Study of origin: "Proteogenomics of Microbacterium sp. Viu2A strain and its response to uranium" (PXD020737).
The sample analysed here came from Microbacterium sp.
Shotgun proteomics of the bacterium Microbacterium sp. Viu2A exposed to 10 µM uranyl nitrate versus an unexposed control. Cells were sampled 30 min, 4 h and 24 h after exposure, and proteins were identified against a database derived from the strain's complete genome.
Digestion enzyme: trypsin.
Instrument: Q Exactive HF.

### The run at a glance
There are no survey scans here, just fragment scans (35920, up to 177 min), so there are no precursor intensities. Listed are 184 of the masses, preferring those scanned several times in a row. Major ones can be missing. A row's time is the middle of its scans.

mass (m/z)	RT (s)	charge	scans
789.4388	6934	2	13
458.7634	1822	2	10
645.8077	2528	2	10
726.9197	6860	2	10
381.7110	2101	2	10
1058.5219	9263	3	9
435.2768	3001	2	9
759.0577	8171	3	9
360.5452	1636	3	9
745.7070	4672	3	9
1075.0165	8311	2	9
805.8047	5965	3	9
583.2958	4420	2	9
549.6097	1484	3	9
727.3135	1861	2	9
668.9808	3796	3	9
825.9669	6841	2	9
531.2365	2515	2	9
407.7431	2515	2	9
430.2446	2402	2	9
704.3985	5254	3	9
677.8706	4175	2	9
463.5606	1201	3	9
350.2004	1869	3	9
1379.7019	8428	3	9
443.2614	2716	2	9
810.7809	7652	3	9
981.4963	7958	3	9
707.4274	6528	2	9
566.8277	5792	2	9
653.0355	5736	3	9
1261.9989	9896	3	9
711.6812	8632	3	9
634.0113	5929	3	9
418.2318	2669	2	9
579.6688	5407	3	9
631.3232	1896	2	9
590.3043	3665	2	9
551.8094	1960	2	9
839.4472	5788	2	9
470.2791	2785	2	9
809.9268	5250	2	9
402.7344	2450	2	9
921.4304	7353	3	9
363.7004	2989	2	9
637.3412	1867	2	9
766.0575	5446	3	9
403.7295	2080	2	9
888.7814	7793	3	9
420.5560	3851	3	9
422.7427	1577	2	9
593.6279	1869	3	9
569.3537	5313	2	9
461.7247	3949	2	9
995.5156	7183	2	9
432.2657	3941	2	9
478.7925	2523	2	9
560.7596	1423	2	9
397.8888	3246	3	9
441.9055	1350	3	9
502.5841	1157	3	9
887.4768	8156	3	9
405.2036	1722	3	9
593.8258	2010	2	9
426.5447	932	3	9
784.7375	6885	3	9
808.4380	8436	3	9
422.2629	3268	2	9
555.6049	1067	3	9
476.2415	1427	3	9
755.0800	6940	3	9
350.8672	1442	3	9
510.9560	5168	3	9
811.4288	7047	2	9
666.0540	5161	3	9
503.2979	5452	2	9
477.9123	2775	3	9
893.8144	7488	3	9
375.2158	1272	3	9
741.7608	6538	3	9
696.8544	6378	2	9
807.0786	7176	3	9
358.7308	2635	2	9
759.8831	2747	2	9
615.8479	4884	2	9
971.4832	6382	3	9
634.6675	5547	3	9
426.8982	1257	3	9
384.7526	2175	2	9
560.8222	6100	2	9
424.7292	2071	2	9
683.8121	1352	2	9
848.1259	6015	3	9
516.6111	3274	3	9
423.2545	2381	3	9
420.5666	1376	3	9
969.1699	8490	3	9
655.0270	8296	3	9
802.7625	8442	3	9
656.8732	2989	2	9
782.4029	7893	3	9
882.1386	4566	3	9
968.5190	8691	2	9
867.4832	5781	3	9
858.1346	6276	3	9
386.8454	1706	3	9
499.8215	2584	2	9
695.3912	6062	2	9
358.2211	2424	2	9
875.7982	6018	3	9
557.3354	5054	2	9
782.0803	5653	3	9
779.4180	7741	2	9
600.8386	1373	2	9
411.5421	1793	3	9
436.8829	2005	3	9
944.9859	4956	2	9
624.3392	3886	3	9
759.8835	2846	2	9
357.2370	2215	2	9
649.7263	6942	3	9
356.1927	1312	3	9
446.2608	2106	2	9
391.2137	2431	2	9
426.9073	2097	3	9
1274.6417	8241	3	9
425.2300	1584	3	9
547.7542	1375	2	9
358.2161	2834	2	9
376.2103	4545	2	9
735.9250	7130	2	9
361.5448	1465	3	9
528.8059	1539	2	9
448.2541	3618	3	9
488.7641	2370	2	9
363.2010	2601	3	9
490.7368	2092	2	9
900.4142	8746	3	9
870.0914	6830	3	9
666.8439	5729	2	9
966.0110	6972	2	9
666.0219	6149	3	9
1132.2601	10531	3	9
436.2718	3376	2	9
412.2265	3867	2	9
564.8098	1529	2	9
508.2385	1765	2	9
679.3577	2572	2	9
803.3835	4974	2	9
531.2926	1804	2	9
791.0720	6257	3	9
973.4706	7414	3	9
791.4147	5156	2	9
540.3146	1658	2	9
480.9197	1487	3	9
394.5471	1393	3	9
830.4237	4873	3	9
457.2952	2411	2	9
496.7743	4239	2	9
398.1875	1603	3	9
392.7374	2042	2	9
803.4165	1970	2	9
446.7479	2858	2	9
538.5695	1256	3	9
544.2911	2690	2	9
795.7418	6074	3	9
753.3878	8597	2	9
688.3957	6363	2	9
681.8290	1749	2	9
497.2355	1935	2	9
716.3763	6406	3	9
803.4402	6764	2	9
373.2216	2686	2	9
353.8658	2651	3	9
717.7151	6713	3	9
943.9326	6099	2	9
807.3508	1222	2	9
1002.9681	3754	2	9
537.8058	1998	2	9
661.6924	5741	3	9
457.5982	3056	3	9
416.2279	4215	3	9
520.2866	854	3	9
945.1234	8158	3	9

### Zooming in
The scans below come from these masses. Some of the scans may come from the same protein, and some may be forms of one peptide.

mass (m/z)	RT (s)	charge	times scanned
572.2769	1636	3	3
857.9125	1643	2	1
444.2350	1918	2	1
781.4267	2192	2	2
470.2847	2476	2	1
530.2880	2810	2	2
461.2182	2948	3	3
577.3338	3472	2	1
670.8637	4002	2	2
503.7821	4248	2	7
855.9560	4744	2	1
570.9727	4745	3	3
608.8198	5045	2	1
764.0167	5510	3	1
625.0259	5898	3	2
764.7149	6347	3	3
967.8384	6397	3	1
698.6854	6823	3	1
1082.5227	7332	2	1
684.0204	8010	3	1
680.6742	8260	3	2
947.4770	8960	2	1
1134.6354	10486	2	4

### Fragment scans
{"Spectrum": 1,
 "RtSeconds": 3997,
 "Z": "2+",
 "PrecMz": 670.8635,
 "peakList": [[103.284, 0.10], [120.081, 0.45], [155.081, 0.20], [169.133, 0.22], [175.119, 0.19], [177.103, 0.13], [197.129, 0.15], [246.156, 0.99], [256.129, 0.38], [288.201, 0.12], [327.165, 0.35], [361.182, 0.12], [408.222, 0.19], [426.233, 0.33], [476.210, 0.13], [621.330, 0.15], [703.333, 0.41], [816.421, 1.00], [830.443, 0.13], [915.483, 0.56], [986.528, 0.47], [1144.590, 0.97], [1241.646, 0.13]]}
Peak annotations: 816.421: y7, 246.156: y2, 1144.590: y11, 915.483: y8, 986.528: y9, 703.333: y6, 256.129: internal PGT, 327.165: internal PGTA, 426.233: b5, 169.133: a2, 155.081: internal PG, 175.119: y1, 408.222: b5-H2O, 197.129: b2, 621.330: y12++, 476.210: y4, 1241.646: y12, 361.182: y3
Leading candidate: VPGTAVLNIDDAR
Assignment confidence: very strong, 99%
Source protein: UDP-N-acetylmuramoyl-tripeptide--D-alanyl-D-alanine ligase (murF, A0AAJ5VDN2, Microbacterium maritypicum)

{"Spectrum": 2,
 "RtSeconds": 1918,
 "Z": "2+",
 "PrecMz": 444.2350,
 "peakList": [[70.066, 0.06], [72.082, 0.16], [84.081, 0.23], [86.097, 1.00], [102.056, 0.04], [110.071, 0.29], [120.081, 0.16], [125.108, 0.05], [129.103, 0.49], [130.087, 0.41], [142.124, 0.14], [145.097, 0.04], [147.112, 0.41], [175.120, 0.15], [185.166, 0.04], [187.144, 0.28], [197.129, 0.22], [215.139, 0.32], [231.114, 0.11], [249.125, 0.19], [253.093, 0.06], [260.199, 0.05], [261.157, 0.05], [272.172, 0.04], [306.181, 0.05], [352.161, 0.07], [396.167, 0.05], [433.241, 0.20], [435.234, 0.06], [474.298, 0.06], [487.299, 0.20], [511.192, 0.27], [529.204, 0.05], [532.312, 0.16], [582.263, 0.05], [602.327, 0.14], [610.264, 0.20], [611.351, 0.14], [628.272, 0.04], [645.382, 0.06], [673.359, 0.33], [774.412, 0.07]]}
Peak annotations: 86.097: imm L/I, 129.103: y1-H2O, 130.087: y1-NH3, 147.112: y1, 110.071: imm H, 511.192: b4-H2O, 84.081: imm K-NH3, 610.264: b5-H2O, 249.125: a2, 120.081: imm F, 72.082: imm V, 611.351: y5, 352.161: internal HDV, 253.093: internal HD, 435.234: parent-H2O++, 474.298: y4, 529.204: b4, 306.181: y5++, 260.199: y2, 396.167: b3-H2O, 628.272: b5, 102.056: a1
Leading candidate: EFHDVLK
Assignment confidence: very strong, 99%
Source protein: Aspartate ammonia-lyase (aspA, A0A4Y4B858, Microbacterium maritypicum)

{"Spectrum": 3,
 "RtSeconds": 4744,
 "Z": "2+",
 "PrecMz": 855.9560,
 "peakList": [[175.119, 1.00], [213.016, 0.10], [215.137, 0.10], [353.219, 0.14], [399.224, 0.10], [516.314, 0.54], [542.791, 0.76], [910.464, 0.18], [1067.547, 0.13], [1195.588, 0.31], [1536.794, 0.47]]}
Peak annotations: 175.119: y1, 542.791: y9++, 516.314: y4, 1536.794: b14, 1195.588: b11, 1067.547: y9-NH3, 399.224: b4, 215.137: a2
Leading candidate: EIGVLDPERADLIDR
Assignment confidence: strong, 90%
Source protein: Aspartate ammonia-lyase (aspA, A0A4Y4B858, Microbacterium maritypicum)

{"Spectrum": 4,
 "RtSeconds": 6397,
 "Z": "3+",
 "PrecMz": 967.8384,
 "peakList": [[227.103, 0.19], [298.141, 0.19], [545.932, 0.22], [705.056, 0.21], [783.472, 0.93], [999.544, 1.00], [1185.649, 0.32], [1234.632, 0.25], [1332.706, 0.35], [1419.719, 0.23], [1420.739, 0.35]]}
Peak annotations: 999.544: y9, 783.472: y7, 1332.706: b12, 1185.649: y11, 1419.719: b13, 298.141: internal PEA, 227.103: internal PE
Leading candidate: IAFFPDRAESVVSPEASVTDPIVAVER
Assignment confidence: weak, 60%
Source protein: Membrane fusion protein biotin-lipoyl like domain-containing protein (MLI01_16770, A0A4Y4B7U1, Microbacterium maritypicum), if the peptide is right

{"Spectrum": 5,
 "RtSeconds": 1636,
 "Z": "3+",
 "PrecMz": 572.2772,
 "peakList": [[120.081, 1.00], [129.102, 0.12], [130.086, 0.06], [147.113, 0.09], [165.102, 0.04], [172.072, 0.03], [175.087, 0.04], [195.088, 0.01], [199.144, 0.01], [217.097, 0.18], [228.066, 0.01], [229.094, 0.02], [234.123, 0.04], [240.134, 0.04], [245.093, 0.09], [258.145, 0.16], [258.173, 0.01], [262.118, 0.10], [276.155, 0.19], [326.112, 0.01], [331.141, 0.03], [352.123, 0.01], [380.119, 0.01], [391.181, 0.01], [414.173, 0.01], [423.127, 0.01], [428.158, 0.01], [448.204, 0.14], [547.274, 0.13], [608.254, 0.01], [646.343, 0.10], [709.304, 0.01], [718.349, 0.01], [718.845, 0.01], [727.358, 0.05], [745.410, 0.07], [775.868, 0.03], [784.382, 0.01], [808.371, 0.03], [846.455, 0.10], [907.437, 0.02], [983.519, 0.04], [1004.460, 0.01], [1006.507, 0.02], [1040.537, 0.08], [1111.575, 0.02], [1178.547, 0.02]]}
Peak annotations: 120.081: imm F, 276.155: y2, 258.145: y2-H2O, 448.204: y4, 547.274: y5, 129.102: y1-H2O, 846.455: y8, 262.118: b2, 646.343: y6, 245.093: b2-NH3, 147.113: y1, 1040.537: y10, 745.410: y7, 130.086: y1-NH3, 727.358: y15++, 234.123: a2, 983.519: y9, 172.072: internal NG, 229.094: internal NN, 1111.575: y11, 391.181: y3, 784.382: y16++, 718.845: y15-NH3++, 195.088: internal GH, 199.144: internal VV, 718.349: y15-H2O++
Leading candidate: FNGGNNAGHTVVVGDEK
Assignment confidence: very strong, 99%
Source protein: Adenylosuccinate synthase (NMQ05_00465, A0ACD4B5X1, Microbacterium maritypicum)

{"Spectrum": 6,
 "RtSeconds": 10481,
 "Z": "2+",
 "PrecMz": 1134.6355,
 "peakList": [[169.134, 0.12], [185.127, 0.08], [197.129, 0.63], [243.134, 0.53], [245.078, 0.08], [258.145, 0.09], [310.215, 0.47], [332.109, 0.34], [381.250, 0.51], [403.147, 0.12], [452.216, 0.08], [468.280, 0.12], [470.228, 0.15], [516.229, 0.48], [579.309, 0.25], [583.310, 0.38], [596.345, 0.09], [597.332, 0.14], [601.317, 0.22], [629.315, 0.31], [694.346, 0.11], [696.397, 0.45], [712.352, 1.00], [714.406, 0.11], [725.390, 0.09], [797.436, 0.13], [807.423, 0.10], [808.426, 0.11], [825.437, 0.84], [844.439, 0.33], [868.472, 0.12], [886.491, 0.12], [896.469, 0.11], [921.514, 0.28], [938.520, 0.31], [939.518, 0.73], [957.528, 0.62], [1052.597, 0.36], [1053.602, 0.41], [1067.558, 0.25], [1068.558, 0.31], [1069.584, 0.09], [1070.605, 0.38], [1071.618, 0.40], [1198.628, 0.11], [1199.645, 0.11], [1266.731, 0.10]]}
Peak annotations: 939.518: b10-H2O, 957.528: b10, 243.134: y2-H2O, 381.250: internal AIPV, 310.215: internal IPV, 696.397: b7-H2O, 1053.602: b11-H2O M+1, 583.310: b6-H2O, 1070.605: b11, 1052.597: b11-H2O, 332.109: internal SED, 601.317: b6, 797.436: b8-H2O, 868.472: b9-H2O, 403.147: internal ASED, 886.491: b9, 468.280: internal PVIAS, 714.406: b7, 1266.731: b13, 258.145: b3
Leading candidate: LSGLETITAAIPVIASEDLIEI
Assignment confidence: strong, 90%
Source protein: Aspartate ammonia-lyase (aspA, A0A4Y4B858, Microbacterium maritypicum)

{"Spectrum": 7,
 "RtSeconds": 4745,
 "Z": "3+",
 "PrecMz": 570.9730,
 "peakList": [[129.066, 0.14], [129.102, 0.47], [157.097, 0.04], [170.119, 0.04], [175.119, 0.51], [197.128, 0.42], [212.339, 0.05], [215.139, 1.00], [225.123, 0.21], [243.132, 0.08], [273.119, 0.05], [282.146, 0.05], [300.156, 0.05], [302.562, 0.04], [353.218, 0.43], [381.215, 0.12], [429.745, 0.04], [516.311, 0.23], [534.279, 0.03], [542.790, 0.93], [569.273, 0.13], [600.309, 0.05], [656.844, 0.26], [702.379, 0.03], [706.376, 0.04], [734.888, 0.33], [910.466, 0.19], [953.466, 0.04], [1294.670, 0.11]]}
Same neutral mass as scan 3, in a different charge state and at about the same time. Recurring here: that scan's y1, y4 and y9++.
Peak annotations: 215.139: a2, 542.790: y9++, 175.119: y1, 129.102: internal GV-CO, 734.888: y13++, 656.844: y11++, 516.311: y4, 225.123: b2-H2O, 381.215: b4-H2O, 1294.670: y11-H2O, 243.132: b2, 282.146: b3-H2O, 600.309: y10++, 300.156: b3, 273.119: y2-NH3, 429.745: y7++, 706.376: y12++, 157.097: internal GV, 534.279: y9-NH3++, 702.379: y6
Leading candidate: EIGVLDPERADLIDR
Assignment confidence: very strong, 99%
Source protein: Aspartate ammonia-lyase (aspA, A0A4Y4B858, Microbacterium maritypicum)

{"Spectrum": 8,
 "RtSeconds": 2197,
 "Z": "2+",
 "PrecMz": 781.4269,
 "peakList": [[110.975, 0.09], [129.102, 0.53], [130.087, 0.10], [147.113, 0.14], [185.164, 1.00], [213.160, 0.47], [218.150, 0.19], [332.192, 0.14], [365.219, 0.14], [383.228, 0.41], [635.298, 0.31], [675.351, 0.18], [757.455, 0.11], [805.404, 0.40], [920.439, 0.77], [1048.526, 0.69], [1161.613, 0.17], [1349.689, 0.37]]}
Peak annotations: 185.164: a2, 920.439: y9, 1048.526: y10, 129.102: y1-H2O, 213.160: b2, 383.228: b4-H2O, 805.404: y8, 1349.689: y13, 635.298: y6, 218.150: y2, 675.351: y13++, 1161.613: y11, 147.113: y1, 332.192: y3, 130.087: y1-NH3
Leading candidate: IVSTLKDGISSENAK
Assignment confidence: very strong, 99%
Source protein: YajQ family cyclic di-GMP-binding protein (NMQ05_14680, A0ACD4B4C5, Microbacterium maritypicum)

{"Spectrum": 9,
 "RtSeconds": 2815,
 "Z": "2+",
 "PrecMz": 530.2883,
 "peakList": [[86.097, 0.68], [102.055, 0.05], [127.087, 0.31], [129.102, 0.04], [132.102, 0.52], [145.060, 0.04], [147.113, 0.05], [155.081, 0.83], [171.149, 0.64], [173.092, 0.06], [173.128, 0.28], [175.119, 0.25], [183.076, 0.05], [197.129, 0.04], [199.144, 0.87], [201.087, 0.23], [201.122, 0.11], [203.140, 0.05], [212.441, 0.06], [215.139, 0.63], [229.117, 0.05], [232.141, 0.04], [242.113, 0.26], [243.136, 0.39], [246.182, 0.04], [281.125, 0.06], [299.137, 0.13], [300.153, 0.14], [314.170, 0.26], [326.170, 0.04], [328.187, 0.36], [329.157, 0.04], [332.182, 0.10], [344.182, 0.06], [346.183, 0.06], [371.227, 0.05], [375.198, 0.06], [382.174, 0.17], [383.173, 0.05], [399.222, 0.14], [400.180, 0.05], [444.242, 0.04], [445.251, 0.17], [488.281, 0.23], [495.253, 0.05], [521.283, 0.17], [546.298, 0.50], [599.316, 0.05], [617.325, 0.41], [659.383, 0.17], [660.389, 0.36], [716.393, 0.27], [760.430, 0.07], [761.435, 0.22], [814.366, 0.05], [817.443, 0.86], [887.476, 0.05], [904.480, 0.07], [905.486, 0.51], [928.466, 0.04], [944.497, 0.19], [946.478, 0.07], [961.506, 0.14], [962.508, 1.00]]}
Peak annotations: 817.443: y7, 86.097: imm L/I, 215.139: a2, 617.325: y5, 243.136: b2, 716.393: y6, 314.170: internal EIA, 175.119: y1, 488.281: y4, 521.283: parent-H2O++, 946.478: y8, 375.198: y3, 344.182: b3, 102.055: imm E, 599.316: y5-H2O, 326.170: b3-H2O, 928.466: y8-H2O
Leading candidate: LETVEIAER
Assignment confidence: very strong, 99%
Source protein: UDP-N-acetylmuramoyl-tripeptide--D-alanyl-D-alanine ligase (murF, A0AAJ5VDN2, Microbacterium maritypicum)

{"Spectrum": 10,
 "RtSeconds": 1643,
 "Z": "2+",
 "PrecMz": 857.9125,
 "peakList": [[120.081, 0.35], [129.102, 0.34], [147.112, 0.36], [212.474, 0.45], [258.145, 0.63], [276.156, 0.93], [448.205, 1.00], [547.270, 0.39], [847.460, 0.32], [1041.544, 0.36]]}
The same neutral mass as scan 5, at another charge and at about the same time. Shared peaks include scan 5's y1, y2, y4 and y5.
Peak annotations: 448.205: y4, 276.156: y2, 258.145: y2-H2O, 547.270: y5, 147.112: y1, 120.081: imm F, 129.102: y1-H2O
Leading candidate: FNGGNNAGHTVVVGDEK
Assignment confidence: strong, 90%
Source protein: Adenylosuccinate synthase (NMQ05_00465, A0ACD4B5X1, Microbacterium maritypicum)

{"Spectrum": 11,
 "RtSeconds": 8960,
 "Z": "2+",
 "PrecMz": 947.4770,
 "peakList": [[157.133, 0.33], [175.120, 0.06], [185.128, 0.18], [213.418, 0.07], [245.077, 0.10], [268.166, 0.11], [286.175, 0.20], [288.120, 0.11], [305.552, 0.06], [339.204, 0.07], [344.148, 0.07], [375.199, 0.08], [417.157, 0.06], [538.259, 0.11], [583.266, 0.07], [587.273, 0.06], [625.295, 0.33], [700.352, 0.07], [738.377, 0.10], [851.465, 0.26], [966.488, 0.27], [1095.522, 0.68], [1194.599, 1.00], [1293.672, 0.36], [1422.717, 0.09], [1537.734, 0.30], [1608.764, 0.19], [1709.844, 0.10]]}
Peak annotations: 1194.599: y10, 1095.522: y9, 1293.672: y11, 625.295: y5, 157.133: a2, 1537.734: y13, 966.488: y8, 851.465: y7, 286.175: b3, 1608.764: y14, 185.128: b2, 538.259: y4, 288.120: internal TAD, 268.166: b3-H2O, 1709.844: y15, 738.377: y6, 245.077: internal DE, 1422.717: y12, 375.199: y3, 339.204: b4-H2O, 700.352: b7, 583.266: b6-H2O, 344.148: internal DEV, 175.120: y1
Leading candidate: AITADEVVEDLLSYAER
Assignment confidence: very strong, 99%
Source protein: Adenylosuccinate synthase (NMQ05_00465, A0ACD4B5X1, Microbacterium maritypicum)

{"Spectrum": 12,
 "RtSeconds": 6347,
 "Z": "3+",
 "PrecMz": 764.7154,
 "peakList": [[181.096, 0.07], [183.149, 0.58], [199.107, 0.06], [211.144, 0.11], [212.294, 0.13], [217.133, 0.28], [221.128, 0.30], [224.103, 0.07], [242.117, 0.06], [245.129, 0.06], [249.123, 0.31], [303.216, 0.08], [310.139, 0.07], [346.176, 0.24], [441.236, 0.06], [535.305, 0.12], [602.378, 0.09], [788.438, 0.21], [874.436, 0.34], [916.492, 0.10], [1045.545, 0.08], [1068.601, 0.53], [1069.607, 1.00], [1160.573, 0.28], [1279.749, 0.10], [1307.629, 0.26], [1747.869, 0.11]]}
Peak annotations: 874.436: y14++, 1160.573: y9, 1307.629: y10, 346.176: internal FPT, 788.438: y6, 1747.869: y14, 916.492: y7, 602.378: y4, 303.216: y2, 1045.545: y8, 441.236: internal PTEL
Leading candidate: VGSGPFPTELFDEQGEWLRK
Assignment confidence: strong, 90%
Source protein: Adenylosuccinate synthase (NMQ05_00465, A0ACD4B5X1, Microbacterium maritypicum)

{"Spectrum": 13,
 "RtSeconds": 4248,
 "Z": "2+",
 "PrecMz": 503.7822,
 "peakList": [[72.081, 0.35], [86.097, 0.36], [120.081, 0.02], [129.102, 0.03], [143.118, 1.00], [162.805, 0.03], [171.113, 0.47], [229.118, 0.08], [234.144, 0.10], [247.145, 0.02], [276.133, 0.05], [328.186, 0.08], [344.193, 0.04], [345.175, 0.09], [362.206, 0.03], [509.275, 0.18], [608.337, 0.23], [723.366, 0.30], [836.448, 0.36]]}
Peak annotations: 143.118: a2, 171.113: b2, 86.097: imm L/I, 836.448: y7, 72.081: imm V, 723.366: y6, 608.337: y5, 509.275: y4, 234.144: y2, 345.175: y3-NH3, 328.186: internal VLD, 229.118: internal LD, 276.133: internal FQ, 344.193: y3-H2O, 362.206: y3, 129.102: y1-H2O, 247.145: internal VF, 120.081: imm F
Leading candidate: AVLDVFQSK
Assignment confidence: very strong, 99%
Source protein: YajQ family cyclic di-GMP-binding protein (NMQ05_14680, A0ACD4B4C5, Microbacterium maritypicum)

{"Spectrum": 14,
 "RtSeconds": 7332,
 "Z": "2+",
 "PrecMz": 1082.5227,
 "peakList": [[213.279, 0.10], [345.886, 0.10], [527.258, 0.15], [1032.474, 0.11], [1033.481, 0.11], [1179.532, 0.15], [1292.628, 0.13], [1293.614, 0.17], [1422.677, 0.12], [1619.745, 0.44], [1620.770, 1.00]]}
Relative to scan 12, this peptide measures about 128.09 Da lighter. Shifted by that mass: that scan's y9 to 1032.474 (y8 here), y10 to 1179.532 (y9 here), y14 to 1619.745 (y13 here).
Peak annotations: 1619.745: y13, 1179.532: y9, 527.258: b6-H2O, 1292.628: y10, 1033.481: y8 M+1, 1032.474: y8
Leading candidate: VGSGPFPTELFDEQGEWLR
Assignment confidence: weak, 60%
Source protein: Adenylosuccinate synthase (NMQ05_00465, A0ACD4B5X1, Microbacterium maritypicum), if the peptide is right

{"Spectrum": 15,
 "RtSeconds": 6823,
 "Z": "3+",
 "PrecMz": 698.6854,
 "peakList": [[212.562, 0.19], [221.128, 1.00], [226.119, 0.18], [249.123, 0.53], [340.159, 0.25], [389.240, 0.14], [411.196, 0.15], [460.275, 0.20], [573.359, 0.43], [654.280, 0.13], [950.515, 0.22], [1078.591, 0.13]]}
Peak annotations: 221.128: a2, 249.123: b2, 573.359: y5, 340.159: internal PQN, 950.515: y8, 460.275: y4, 226.119: internal PQ, 411.196: internal PQNA, 389.240: y3, 654.280: internal PQNAQD
Leading candidate: TFEDLPQNAQDYVLALEK
Assignment confidence: strong, 90%
Source protein: Adenylosuccinate synthase (NMQ05_00465, A0ACD4B5X1, Microbacterium maritypicum)

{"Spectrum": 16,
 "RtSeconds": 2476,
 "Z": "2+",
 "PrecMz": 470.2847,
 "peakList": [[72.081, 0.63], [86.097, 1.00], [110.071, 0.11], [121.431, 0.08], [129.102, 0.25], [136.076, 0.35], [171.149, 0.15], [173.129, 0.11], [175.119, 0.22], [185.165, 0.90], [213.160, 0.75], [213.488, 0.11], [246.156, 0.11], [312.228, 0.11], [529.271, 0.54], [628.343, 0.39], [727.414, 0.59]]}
Peak annotations: 86.097: imm L/I, 185.165: a2, 213.160: b2, 72.081: imm V, 727.414: y7, 529.271: y5, 628.343: y6, 175.119: y1, 312.228: b3, 246.156: y2
Leading candidate: IVVVGPEAR
Assignment confidence: very strong, 99%
Source protein: UDP-N-acetylmuramoyl-tripeptide--D-alanyl-D-alanine ligase (murF, A0AAJ5VDN2, Microbacterium maritypicum)

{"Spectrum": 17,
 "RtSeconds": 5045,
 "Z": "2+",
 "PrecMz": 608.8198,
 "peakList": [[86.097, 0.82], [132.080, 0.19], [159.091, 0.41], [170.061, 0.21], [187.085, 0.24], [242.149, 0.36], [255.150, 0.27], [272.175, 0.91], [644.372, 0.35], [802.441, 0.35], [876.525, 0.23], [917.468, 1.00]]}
Peak annotations: 917.468: y9, 272.175: a2, 86.097: imm L/I, 159.091: imm W, 242.149: internal AGI, 644.372: y6, 802.441: y8
Leading candidate: WLDSAGIDLAR
Assignment confidence: strong, 90%
Source protein: NAD(P)/FAD-dependent oxidoreductase (F6W70_16345, A0AAD3ZX27, Microbacterium maritypicum)

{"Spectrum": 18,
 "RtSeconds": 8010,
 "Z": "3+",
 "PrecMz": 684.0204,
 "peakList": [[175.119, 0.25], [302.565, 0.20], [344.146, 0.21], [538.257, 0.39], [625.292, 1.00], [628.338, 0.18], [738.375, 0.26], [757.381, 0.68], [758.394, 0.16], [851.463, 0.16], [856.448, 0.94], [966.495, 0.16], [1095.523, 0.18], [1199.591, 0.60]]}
Relative to scan 11, the neutral mass is about 156.10 Da heavier. Recurring here: scan 11's y1, y4, y5, y6, y7, y8 and y9. Shifted by that mass: scan 11's b7 to 856.448 (b8 here).
Peak annotations: 625.292: y5, 856.448: b8, 757.381: b7, 1199.591: b11, 538.257: y4, 738.375: y6, 175.119: y1, 344.146: internal DEV, 1095.523: y9, 628.338: b6, 966.495: y8, 851.463: y7
Leading candidate: RAITADEVVEDLLSYAER
Assignment confidence: very strong, 99%
Source protein: Adenylosuccinate synthase (NMQ05_00465, A0ACD4B5X1, Microbacterium maritypicum)

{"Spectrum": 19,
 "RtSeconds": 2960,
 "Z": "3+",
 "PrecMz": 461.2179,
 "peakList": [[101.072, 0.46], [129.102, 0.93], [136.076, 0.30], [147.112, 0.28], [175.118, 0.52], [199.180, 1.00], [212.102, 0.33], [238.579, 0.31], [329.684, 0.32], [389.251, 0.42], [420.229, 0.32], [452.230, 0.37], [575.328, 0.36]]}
Peak annotations: 175.118: y1, 389.251: y3, 575.328: y4, 329.684: y5-H2O++
Leading candidate: FGDADAETWLTR
Assignment confidence: strong, 90%
Source protein: Formimidoylglutamate deiminase (MTE01_27340, A0A4Y3QPB3, Microbacterium testaceum)

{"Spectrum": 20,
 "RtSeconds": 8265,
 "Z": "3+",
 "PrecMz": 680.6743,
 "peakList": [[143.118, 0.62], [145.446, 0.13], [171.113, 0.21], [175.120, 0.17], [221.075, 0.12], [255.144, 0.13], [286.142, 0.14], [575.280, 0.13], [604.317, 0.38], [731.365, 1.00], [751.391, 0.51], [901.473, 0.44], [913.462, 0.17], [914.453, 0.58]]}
Peak annotations: 143.118: a2, 914.453: y7, 751.391: y6, 604.317: y5, 171.113: b2, 175.120: y1, 286.142: b3, 255.144: y2-NH3
Leading candidate: GIDIDAAVEEIYFGQFPR
Assignment confidence: strong, 90%
Source protein: ABC transporter substrate-binding protein (NMQ05_07610, A0ACD4BA90, Microbacterium maritypicum)
Probable co-eluting peptide: AGLTAAEVAELLGIGVDDVAR (3+), giving 575.280: y5, 731.365: y7, 901.473: y9, 913.462: b10

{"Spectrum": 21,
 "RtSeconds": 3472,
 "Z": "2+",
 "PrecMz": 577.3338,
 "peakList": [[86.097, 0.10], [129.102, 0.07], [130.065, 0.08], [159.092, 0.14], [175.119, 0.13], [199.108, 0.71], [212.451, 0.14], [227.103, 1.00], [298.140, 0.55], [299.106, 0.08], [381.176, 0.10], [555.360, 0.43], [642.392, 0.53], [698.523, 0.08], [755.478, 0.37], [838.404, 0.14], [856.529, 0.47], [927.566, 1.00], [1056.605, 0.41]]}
Peak annotations: 227.103: b2, 927.566: y9, 199.108: a2, 298.140: b3, 642.392: y6, 856.529: y8, 555.360: y5, 1056.605: y10, 755.478: y7, 175.119: y1, 86.097: imm L/I, 381.176: b4-H2O
Leading candidate: PEATLSPALVR
Assignment confidence: very strong, 99%
Source protein: Adenine phosphoribosyltransferase (apt, A0A4Y4B4T3, Microbacterium maritypicum)

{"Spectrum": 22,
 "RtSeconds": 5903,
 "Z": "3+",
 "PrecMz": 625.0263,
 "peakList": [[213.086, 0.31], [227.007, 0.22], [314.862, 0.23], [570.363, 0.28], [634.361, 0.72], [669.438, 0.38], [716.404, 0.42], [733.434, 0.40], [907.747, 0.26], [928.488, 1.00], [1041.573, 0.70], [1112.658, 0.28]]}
Peak annotations: 928.488: b8, 634.361: y6, 1041.573: b9, 716.404: b6, 733.434: y7, 213.086: internal PD, 570.363: y6-CH4SO
Leading candidate: RPISVYPDLVVGLAM(+15.99)VK
Assignment confidence: strong, 90%
Source protein: Aspartate ammonia-lyase (aspA, A0A4Y4B858, Microbacterium maritypicum)

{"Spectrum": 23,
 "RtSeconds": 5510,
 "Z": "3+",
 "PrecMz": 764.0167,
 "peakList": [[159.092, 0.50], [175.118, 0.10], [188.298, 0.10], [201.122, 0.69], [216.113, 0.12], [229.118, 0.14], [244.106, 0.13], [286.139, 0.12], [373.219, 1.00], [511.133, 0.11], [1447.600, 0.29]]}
Peak annotations: 373.219: y3, 201.122: a2, 159.092: imm W, 229.118: b2, 244.106: internal GW, 216.113: internal GW-CO, 286.139: b3, 175.118: y1
Leading candidate: DLGWTDEQQDDPFRVDPTR
Assignment confidence: weak, 60%
Source protein: Glycerophosphoryl diester phosphodiesterase membrane domain-containing protein (MLI01_15000, A0A4Y4B459, Microbacterium maritypicum), if the peptide is right

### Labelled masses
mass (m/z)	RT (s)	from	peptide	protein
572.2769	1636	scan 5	FNGGNNAGHTVVVGDEK	Adenylosuccinate synthase (A0ACD4B5X1)
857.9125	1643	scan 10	FNGGNNAGHTVVVGDEK	Adenylosuccinate synthase (A0ACD4B5X1)
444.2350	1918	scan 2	EFHDVLK	aspA
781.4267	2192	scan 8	IVSTLKDGISSENAK	YajQ family cyclic di-GMP-binding protein (A0ACD4B4C5)
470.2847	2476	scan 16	IVVVGPEAR	murF
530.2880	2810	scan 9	LETVEIAER	murF
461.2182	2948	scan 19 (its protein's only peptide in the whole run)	FGDADAETWLTR	Formimidoylglutamate deiminase (A0A4Y3QPB3) (rests on one peptide)
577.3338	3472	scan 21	PEATLSPALVR	apt
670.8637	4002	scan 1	VPGTAVLNIDDAR	murF
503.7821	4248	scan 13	AVLDVFQSK	YajQ family cyclic di-GMP-binding protein (A0ACD4B4C5)
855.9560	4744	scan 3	EIGVLDPERADLIDR	aspA
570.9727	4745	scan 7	EIGVLDPERADLIDR	aspA
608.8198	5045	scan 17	WLDSAGIDLAR	NAD(P)/FAD-dependent oxidoreductase (A0AAD3ZX27)
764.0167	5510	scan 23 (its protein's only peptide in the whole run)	DLGWTDEQQDDPFRVDPTR (uncertain)	Glycerophosphoryl diester phosphodiesterase membrane domain-containing protein (A0A4Y4B459), if the peptide is right (rests on one peptide)
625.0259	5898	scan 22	RPISVYPDLVVGLAM(+15.99)VK	aspA
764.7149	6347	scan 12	VGSGPFPTELFDEQGEWLRK	Adenylosuccinate synthase (A0ACD4B5X1)
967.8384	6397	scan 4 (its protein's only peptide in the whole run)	IAFFPDRAESVVSPEASVTDPIVAVER (uncertain)	Membrane fusion protein biotin-lipoyl like domain-containing protein (A0A4Y4B7U1), if the peptide is right (rests on one peptide)
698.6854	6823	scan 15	TFEDLPQNAQDYVLALEK	Adenylosuccinate synthase (A0ACD4B5X1)
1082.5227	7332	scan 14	VGSGPFPTELFDEQGEWLR (uncertain)	Adenylosuccinate synthase (A0ACD4B5X1), if the peptide is right
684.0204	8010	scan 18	RAITADEVVEDLLSYAER	Adenylosuccinate synthase (A0ACD4B5X1)
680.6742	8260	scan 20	GIDIDAAVEEIYFGQFPR	ABC transporter substrate-binding protein (A0ACD4BA90)
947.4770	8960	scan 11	AITADEVVEDLLSYAER	Adenylosuccinate synthase (A0ACD4B5X1)
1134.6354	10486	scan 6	LSGLETITAAIPVIASEDLIEI	aspA

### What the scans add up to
- Scans 1, 9 and 16: 3 peptides of UDP-N-acetylmuramoyl-tripeptide--D-alanyl-D-alanine ligase (murF, A0AAJ5VDN2, Microbacterium maritypicum). These scans cover residues 221-233, 318-326 and 401-409 of its 470 residues.
- Scans 2, 3, 6, 7 and 22: 4 peptides of Aspartate ammonia-lyase (aspA, A0A4Y4B858, Microbacterium maritypicum). These scans cover residues 43-59, 68-82, 183-189 and 465-486 of its 486 residues.
- Scans 5, 10, 11, 12, 15 and 18: 5 peptides of Adenylosuccinate synthase (NMQ05_00465, A0ACD4B5X1, Microbacterium maritypicum). These scans cover residues 33-49, 178-195, 272-291 and 385-402 of its 428 residues. Scan 14 may belong here too.
- Scans 8 and 13: 2 peptides of YajQ family cyclic di-GMP-binding protein (NMQ05_14680, A0ACD4B4C5, Microbacterium maritypicum). These scans cover residues 60-68 and 93-107 of its 162 residues.